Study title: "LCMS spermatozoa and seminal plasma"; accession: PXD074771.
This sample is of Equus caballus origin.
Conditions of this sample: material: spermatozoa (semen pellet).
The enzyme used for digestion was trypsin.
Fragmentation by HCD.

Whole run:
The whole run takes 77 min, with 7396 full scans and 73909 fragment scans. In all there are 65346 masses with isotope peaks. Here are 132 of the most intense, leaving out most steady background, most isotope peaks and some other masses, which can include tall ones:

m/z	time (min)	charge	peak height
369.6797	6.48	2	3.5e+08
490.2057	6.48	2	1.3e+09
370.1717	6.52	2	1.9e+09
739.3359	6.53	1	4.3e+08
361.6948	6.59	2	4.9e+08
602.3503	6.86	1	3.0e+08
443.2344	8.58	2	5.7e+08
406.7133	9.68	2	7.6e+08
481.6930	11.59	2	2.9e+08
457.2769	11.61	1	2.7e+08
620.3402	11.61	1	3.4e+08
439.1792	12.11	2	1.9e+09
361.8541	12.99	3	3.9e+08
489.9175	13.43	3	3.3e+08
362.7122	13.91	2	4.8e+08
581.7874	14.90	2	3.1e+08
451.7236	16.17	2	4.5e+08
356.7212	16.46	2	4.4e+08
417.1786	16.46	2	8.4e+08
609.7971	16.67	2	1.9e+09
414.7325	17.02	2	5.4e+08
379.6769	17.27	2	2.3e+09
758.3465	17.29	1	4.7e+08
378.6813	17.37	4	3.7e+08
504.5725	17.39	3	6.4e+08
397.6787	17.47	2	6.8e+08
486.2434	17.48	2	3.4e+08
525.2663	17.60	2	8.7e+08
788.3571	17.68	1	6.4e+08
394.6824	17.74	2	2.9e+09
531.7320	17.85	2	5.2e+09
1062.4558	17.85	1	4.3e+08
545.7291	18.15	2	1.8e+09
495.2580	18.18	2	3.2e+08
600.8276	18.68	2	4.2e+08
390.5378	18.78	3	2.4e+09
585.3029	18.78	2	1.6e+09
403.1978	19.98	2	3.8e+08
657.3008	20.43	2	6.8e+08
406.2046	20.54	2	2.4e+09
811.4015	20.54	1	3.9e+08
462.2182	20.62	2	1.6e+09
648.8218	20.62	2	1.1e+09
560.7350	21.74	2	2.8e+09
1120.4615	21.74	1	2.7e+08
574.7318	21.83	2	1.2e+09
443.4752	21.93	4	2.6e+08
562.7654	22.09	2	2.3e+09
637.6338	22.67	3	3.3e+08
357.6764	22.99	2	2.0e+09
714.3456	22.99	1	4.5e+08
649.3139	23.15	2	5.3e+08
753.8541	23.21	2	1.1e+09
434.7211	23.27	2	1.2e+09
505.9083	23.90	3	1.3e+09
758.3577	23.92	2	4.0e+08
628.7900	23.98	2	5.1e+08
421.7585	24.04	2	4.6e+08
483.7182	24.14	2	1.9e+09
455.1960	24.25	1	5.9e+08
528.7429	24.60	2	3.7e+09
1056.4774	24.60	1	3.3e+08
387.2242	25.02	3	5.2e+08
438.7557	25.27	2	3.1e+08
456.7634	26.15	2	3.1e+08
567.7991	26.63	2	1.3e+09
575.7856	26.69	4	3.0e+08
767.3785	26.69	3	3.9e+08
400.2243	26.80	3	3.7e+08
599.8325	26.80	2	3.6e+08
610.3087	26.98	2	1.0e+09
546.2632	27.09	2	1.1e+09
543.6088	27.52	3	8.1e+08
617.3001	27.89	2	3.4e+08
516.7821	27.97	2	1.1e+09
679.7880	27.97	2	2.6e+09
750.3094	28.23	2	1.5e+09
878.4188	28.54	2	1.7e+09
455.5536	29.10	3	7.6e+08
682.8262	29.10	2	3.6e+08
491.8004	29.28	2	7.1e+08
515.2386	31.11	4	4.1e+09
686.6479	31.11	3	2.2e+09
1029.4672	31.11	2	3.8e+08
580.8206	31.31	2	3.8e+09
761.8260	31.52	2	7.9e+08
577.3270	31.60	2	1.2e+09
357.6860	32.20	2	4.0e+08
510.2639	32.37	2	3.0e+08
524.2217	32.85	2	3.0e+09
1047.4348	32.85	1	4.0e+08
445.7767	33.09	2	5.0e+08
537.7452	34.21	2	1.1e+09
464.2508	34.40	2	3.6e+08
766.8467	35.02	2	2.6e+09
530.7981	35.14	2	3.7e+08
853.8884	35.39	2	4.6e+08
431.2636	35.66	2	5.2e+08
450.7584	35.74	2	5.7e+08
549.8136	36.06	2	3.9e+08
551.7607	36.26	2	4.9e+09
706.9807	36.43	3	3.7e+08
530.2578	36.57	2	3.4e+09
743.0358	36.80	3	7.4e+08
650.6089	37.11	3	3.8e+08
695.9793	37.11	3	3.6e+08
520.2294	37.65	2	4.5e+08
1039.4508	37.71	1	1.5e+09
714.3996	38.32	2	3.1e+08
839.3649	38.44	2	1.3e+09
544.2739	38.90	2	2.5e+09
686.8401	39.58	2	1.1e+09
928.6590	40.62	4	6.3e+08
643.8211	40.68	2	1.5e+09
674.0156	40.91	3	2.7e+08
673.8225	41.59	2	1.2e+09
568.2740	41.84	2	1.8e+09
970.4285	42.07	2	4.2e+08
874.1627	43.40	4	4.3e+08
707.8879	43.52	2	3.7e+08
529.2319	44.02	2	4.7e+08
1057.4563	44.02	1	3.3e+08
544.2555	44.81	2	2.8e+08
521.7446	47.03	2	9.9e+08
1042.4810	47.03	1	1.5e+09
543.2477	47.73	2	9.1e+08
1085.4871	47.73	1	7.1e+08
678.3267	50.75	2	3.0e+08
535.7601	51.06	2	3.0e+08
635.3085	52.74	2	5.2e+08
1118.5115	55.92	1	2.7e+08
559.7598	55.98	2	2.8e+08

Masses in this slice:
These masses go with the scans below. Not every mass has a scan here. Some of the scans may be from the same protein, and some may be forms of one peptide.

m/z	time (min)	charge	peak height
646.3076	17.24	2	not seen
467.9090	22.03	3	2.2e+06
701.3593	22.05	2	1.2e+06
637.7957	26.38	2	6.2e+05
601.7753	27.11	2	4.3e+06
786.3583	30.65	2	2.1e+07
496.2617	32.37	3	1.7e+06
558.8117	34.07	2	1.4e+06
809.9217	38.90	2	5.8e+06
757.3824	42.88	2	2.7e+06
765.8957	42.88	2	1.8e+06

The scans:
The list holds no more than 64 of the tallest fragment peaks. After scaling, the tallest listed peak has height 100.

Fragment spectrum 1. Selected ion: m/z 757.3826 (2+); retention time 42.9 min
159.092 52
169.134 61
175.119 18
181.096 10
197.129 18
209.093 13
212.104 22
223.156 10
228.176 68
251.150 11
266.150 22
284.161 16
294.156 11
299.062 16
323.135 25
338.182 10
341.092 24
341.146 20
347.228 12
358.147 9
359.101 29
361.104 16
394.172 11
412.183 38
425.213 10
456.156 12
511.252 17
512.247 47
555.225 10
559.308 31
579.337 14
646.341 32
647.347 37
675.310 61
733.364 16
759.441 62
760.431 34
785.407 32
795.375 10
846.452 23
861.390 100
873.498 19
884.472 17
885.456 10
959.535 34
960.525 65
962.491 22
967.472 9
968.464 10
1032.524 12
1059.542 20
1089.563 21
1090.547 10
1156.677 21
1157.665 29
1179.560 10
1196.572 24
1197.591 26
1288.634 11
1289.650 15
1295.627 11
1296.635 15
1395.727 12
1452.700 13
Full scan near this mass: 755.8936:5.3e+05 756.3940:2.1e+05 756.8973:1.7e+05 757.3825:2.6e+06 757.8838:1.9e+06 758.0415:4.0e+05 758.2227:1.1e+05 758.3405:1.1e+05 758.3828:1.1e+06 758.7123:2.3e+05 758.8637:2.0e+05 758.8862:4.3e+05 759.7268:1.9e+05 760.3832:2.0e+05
Peak assignments:
ion	m/z
y3	347.228
y5	559.308
y6	646.341
y9	959.535
b3	359.101
b4	456.156
b5	555.225
b3-H2O	341.092
Assignment: C[Pyro-carbamidomethyl]SQPVSILSPDSLK (40%); something unlisted (60%)
From: Acrosin-binding protein (ACRBP, A0A9L0R2I4), if the peptide is right

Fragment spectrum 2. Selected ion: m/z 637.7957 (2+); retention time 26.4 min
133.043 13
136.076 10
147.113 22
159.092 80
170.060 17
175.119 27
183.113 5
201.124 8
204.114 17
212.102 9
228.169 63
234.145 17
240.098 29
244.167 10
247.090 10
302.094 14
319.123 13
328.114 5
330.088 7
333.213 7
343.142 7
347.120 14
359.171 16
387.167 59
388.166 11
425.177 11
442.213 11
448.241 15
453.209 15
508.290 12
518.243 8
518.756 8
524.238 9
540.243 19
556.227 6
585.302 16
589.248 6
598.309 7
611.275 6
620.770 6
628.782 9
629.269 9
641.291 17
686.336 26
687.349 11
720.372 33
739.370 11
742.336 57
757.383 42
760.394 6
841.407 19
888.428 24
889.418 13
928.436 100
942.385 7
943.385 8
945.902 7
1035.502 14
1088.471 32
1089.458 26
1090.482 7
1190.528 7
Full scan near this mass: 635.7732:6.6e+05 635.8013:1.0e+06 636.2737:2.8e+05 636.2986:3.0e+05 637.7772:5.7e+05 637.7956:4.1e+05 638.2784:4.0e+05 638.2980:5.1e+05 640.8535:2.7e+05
Peak assignments:
ion	m/z
y1	147.113
y2	234.145
y3	333.213
y4	448.241
y5	585.302
y6	686.336
y7	757.383
y8	888.428
y9	1035.502
y9²⁺	518.243
b2	240.098
b3	387.167
b5	589.248
b8	942.385
y7-H2O	739.370
b10-NH3²⁺	556.227
a2	212.102
a3	359.171
prec-H2O²⁺	628.782
int. ATHD	425.177
int. THDV	453.209
Assignment: [Gln->pyro-Glu]-QQFMATHDVSK (99%)
From: Secretagogin (SCGN, F6VXU6)

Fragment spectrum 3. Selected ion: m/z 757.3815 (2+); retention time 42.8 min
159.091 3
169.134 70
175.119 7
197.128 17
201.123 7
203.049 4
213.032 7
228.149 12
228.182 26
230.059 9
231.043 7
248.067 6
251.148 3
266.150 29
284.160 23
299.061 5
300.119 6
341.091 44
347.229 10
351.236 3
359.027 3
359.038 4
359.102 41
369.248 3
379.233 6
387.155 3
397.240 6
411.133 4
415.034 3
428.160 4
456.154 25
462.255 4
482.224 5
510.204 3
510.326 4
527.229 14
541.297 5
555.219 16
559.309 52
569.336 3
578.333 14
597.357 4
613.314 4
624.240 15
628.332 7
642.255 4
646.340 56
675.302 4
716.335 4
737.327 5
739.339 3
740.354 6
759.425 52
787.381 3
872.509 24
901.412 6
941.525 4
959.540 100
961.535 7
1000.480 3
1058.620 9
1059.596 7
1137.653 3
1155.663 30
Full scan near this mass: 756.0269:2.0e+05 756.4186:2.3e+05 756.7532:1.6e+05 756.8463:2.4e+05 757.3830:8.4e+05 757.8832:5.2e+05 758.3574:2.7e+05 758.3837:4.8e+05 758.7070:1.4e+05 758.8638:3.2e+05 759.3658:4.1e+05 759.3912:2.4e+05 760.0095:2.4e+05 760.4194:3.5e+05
Peak assignments:
ion	m/z
y3	347.229
y4	462.255
y5	559.309
y6	646.340
y7	759.425
y8	872.509
y9	959.540
y11	1155.663
y11²⁺	578.333
b2	231.043
b3	359.102
b4	456.154
b5	555.219
b6	642.255
y5-H2O	541.297
y6-H2O	628.332
y9-H2O	941.525
y11-H2O	1137.653
b2-H2O	213.032
b3-H2O	341.091
b6-H2O	624.240
b7-H2O	737.327
a2	203.049
a4	428.160
a5	527.229
int. PV-CO	169.134
int. PV	197.128
int. SI	201.123
int. PVS-H2O	266.150
int. PVS	284.160
int. SPD	300.119
int. PVSIL	510.326
int. PVSILS	597.357
Assignment: C[Pyro-carbamidomethyl]SQPVSILSPDSLK (75%); something unlisted (25%)
From: Acrosin-binding protein (ACRBP, A0A9L0R2I4), if the peptide is right

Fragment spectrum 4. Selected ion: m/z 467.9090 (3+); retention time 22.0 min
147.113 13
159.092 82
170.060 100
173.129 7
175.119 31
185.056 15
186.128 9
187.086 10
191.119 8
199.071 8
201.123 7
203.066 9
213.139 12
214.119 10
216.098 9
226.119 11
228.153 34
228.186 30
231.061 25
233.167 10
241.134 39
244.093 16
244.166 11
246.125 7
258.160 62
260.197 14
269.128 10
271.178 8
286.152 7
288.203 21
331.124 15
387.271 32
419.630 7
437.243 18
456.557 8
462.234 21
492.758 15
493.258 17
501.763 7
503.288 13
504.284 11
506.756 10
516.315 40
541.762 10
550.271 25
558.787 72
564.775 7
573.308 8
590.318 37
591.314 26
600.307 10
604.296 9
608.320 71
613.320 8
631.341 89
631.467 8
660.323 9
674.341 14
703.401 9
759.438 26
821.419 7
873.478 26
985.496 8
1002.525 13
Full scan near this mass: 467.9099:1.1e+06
Peak assignments:
ion	m/z
y1	175.119
y2	288.203
y3	387.271
y4	516.315
y5	631.341
y6	759.438
y7	873.478
y7²⁺	437.243
y8	1002.525
y8²⁺	501.763
y9²⁺	558.787
y10²⁺	608.320
b2	286.152
y2-NH3	271.178
y8-NH3	985.496
y8-H2O²⁺	492.758
y9-NH3²⁺	550.271
a2	258.160
prec-NH3³⁺	462.234
int. VN	214.119
int. NE-CO	216.098
int. NE	244.093
W immonium	159.092
y8-H2O²⁺+i	493.258
Assignment: WVNENKDEVLR (99%)
From: Aminopeptidase (LOC111767504, A0A3Q2KXH2)

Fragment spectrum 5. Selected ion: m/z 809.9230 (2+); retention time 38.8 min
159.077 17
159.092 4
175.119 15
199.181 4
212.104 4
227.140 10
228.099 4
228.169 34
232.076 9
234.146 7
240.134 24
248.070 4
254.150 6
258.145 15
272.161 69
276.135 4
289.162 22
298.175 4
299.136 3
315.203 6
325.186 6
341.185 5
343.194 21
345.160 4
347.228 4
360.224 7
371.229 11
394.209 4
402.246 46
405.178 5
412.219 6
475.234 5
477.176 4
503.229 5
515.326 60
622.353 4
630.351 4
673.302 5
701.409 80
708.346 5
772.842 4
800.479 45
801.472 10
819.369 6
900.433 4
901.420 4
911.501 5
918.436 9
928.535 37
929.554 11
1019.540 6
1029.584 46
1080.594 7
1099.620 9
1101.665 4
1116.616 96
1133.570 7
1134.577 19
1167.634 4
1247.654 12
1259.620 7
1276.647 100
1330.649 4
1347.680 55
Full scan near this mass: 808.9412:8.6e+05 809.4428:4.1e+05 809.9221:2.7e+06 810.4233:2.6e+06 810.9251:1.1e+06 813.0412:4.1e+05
Peak assignments:
ion	m/z
y1	175.119
y2	289.162
y3	402.246
y4	515.326
y5	701.409
y6	800.479
y7	928.535
y8	1029.584
y9	1116.616
y10	1276.647
y11	1347.680
b2	159.077
b3	272.161
b4	343.194
b5	503.229
b8	819.369
b9	918.436
y10-NH3	1259.620
y11-NH3	1330.649
b3-H2O	254.150
b4-H2O	325.186
b7-H2O	673.302
b9-H2O	900.433
a4	315.203
a5	475.234
int. AC[Carbamidomethyl]	232.076
int. C[Carbamidomethyl]S	248.070
int. LAC[Carbamidomethyl]	345.160
int. C[Carbamidomethyl]STQ	477.176
W immonium	159.092
Assignment: TGLAC[Carbamidomethyl]STQVWILNR (99%)
From: Aminopeptidase (LOC111767504, A0A3Q2KXH2)

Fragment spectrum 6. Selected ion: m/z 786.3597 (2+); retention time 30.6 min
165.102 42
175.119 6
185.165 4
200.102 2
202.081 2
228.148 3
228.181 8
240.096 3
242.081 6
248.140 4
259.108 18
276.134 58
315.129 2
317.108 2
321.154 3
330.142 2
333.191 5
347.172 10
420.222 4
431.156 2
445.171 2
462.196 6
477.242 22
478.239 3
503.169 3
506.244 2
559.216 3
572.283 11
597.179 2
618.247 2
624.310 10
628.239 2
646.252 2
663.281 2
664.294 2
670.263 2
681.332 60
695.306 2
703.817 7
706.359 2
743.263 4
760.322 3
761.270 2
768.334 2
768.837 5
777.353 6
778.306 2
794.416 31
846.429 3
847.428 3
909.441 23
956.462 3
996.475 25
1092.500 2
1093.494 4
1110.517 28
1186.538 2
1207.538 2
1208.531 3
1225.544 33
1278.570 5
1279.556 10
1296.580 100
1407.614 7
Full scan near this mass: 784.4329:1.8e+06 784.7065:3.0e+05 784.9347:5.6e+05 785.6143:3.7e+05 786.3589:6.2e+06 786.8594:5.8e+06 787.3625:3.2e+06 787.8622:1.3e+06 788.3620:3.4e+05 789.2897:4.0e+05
Peak assignments:
ion	m/z
y1	175.119
y3	333.191
y4	420.222
y5	477.242
y6	624.310
y7	681.332
y8	794.416
y9	909.441
y10	996.475
y11	1110.517
y12	1225.544
y13	1296.580
b2	276.134
b3	347.172
b4	462.196
b7	778.306
y11-H2O	1092.500
y11-NH3	1093.494
y12-H2O	1207.538
y13-H2O	1278.570
y13-NH3	1279.556
y14-NH3	1407.614
y14-H2O²⁺	703.817
b2-NH3	259.108
b3-NH3	330.142
b4-NH3	445.171
b5-NH3	559.216
b6-NH3	646.252
b7-NH3	761.270
a2	248.140
prec-H2O²⁺	777.353
int. QA	200.102
int. NS	202.081
int. QAD	315.129
int. DNS	317.108
Assignment: FQADNSDIGFGSGTR (99%)
From: Aminopeptidase (LOC111767504, A0A3Q2KXH2)

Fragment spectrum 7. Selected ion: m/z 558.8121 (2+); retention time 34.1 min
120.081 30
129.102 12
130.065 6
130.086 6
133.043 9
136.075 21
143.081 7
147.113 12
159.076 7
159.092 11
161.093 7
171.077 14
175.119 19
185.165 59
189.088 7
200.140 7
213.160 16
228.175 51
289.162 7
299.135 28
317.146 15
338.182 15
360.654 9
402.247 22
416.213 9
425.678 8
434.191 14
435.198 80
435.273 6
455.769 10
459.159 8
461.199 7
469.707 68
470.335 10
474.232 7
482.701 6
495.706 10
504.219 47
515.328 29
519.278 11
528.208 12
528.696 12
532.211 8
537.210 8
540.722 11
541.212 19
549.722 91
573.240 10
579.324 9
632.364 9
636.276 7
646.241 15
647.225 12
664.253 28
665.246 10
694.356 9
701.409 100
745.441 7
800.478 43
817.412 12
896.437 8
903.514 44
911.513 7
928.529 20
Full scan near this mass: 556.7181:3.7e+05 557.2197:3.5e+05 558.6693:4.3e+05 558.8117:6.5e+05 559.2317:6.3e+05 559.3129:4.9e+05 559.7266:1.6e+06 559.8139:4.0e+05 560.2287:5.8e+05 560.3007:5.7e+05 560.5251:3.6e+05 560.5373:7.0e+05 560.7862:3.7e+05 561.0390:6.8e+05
Compared with scan 5, the neutral mass is about 502.22 Da lighter. Shared peaks include that scan's y1, y2, y3, y4, y5, y6 and y7. Moved by the same mass: scan 5's b8 to 317.146 (b3 here), b9 to 416.213 (b4 here).
Peak assignments:
ion	m/z
y1	175.119
y2	289.162
y3	402.247
y4	515.328
y5	701.409
y6	800.478
y7	928.529
b2	189.088
b3	317.146
b4	416.213
y7-NH3	911.513
b2-H2O	171.077
b3-H2O	299.135
a2	161.093
W immonium	159.092
Assignment: STQVWILNR (99%)
From: Aminopeptidase (LOC111767504, A0A3Q2KXH2)

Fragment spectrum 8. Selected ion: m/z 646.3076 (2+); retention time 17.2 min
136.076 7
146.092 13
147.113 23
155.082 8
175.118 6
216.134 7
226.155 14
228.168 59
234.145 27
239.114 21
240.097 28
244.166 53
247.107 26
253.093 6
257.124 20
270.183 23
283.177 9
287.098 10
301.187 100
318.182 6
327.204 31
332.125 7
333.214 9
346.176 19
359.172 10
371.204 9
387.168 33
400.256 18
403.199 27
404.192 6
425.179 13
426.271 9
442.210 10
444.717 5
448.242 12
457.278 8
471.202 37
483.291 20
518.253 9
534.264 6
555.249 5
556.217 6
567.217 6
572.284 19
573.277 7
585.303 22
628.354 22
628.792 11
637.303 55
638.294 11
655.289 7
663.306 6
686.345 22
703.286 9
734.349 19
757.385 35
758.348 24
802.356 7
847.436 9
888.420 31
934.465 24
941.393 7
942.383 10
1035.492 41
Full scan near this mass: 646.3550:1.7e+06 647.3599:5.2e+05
Against scan 2, this peptide measures about 17.02 Da heavier. Shared peaks include scan 2's y3, y4, y5, y6, y7, y8, y9 and y9²⁺. Moved by the same mass: that scan's b2 to 257.124, b3 to 404.192.
Peak assignments:
ion	m/z
y1	147.113
y2	234.145
y3	333.214
y4	448.242
y5	585.303
y6	686.345
y7	757.385
y8	888.420
y8²⁺	444.717
y9	1035.492
y9²⁺	518.253
b2	257.124
b3	404.192
y2-H2O	216.134
y10-H2O²⁺	573.277
b2-H2O	239.114
b2-NH3	240.097
b3-NH3	387.168
b8-H2O	941.393
b8-NH3	942.383
b8-H2O²⁺	471.202
prec-H2O²⁺	637.303
int. ATHD	425.179
Assignment: QQFMATHDVSK (99%)
From: Secretagogin (SCGN, F6VXU6)

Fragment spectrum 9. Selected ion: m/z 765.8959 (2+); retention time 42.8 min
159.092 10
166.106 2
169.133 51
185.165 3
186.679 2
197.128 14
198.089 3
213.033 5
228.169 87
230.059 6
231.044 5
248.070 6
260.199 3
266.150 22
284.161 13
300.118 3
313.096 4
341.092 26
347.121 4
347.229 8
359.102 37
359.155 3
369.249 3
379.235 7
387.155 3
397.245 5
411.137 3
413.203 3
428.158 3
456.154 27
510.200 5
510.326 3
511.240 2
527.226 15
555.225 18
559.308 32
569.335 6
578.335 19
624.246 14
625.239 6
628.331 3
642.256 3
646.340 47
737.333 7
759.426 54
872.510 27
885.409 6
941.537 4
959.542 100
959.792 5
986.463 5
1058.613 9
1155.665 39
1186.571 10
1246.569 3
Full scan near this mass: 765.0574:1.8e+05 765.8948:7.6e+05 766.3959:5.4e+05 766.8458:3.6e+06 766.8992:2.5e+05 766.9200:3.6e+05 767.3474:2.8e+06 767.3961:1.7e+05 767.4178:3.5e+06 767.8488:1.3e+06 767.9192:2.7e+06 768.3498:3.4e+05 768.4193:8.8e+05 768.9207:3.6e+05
Peak assignments:
ion	m/z
y2	260.199
y3	347.229
y5	559.308
y6	646.340
y7	759.426
y8	872.510
y9	959.542
y10	1058.613
y11	1155.665
y11²⁺	578.335
b2	248.070
y6-H2O	628.331
y9-H2O	941.537
y11-H2O²⁺	569.335
b2-H2O	230.059
b3-NH3	359.102
b4-NH3	456.154
b5-NH3	555.225
b6-NH3	642.256
int. PV-CO	169.133
int. PV	197.128
int. PVS-H2O	266.150
int. PVS	284.161
int. SPD	300.118
int. SPDS	387.155
int. PVSI	397.245
int. LSPD	413.203
int. PVSIL	510.326
Assignment: C[Carbamidomethyl]SQPVSILSPDSLK (99%)
From: Acrosin-binding protein (ACRBP, A0A9L0R2I4)

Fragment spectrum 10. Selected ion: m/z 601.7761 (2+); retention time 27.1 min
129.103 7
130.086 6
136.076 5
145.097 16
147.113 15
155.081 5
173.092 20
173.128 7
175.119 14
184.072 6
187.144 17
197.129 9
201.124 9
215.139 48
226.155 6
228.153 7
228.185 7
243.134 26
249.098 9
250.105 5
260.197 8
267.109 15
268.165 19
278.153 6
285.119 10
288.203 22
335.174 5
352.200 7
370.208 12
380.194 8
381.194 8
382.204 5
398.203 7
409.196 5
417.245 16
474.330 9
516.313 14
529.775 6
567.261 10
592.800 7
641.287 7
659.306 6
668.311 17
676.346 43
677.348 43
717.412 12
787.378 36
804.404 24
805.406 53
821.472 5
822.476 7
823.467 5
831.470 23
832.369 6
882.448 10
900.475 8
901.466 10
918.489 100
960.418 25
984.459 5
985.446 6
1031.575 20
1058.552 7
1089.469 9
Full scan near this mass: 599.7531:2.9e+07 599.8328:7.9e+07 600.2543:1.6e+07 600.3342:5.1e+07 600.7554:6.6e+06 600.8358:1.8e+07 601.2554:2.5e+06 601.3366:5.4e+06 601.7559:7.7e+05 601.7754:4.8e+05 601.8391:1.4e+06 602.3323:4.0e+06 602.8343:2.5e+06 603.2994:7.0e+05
Peak assignments:
ion	m/z
y1	147.113
y2	278.153
y3	409.196
y5	567.261
y6	668.311
y8	960.418
y9	1089.469
b2	243.134
y1-H2O	129.103
y1-NH3	130.086
a2	215.139
Y immonium	136.076
Assignment: LEEYTGTMMK (99%)
From: Secretagogin (SCGN, F6VXU6)

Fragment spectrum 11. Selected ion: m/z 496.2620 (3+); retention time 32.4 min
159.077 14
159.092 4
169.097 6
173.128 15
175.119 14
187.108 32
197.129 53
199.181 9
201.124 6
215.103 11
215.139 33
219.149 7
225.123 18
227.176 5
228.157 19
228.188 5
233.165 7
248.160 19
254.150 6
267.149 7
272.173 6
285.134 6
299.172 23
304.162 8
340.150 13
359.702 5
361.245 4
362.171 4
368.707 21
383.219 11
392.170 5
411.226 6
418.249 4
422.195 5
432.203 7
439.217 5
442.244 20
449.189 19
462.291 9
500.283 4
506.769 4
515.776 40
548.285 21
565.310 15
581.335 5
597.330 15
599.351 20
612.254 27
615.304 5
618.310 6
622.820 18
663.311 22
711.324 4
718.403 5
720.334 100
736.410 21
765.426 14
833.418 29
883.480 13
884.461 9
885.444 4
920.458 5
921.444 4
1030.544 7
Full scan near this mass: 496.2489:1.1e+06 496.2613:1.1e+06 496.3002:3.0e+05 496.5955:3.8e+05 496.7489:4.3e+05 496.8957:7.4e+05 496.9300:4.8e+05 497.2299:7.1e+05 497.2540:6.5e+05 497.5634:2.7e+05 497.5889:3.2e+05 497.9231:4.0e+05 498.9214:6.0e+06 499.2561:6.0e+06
Peak assignments:
ion	m/z
y2	248.160
y3	361.245
y4	462.291
y5	599.351
y6	736.410
y6²⁺	368.707
y7	883.480
y7²⁺	442.244
y8	1030.544
y8²⁺	515.776
y9²⁺	565.310
y10²⁺	622.820
y5-H2O	581.335
y6-H2O	718.403
y6-H2O²⁺	359.702
y8-H2O²⁺	506.769
b2-H2O	225.123
b3-H2O	340.150
b4-H2O	439.217
a2	215.139
int. DVF	362.171
int. FHH	422.195
int. FFH	432.203
Assignment: ELDVFFHHTLTK (99%)
From: Secretagogin (SCGN, F6VXU6)

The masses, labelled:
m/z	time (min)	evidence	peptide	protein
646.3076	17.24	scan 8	QQFMATHDVSK	SCGN
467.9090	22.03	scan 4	WVNENKDEVLR	Aminopeptidase (A0A3Q2KXH2)
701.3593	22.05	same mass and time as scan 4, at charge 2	WVNENKDEVLR	Aminopeptidase (A0A3Q2KXH2)
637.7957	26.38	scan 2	[Gln->pyro-Glu]-QQFMATHDVSK	SCGN
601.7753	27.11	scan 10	LEEYTGTMMK	SCGN
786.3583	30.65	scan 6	FQADNSDIGFGSGTR	Aminopeptidase (A0A3Q2KXH2)
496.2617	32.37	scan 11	ELDVFFHHTLTK	SCGN
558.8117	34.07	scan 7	STQVWILNR	Aminopeptidase (A0A3Q2KXH2)
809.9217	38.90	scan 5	TGLAC[Carbamidomethyl]STQVWILNR	Aminopeptidase (A0A3Q2KXH2)
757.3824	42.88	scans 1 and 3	C[Pyro-carbamidomethyl]SQPVSILSPDSLK (uncertain)	ACRBP, if the peptide is right
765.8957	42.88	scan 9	C[Carbamidomethyl]SQPVSILSPDSLK	ACRBP

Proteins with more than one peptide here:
- Scans 2, 8, 10 and 11: 3 peptides of Secretagogin (SCGN, F6VXU6). These scans cover residues 36-47, 64-74 and 150-159 of its 276 residues.
- Scans 4, 5, 6 and 7: 4 peptides of Aminopeptidase (LOC111767504, A0A3Q2KXH2). These scans cover residues 830-843, 921-935 and 950-960 of its 967 residues.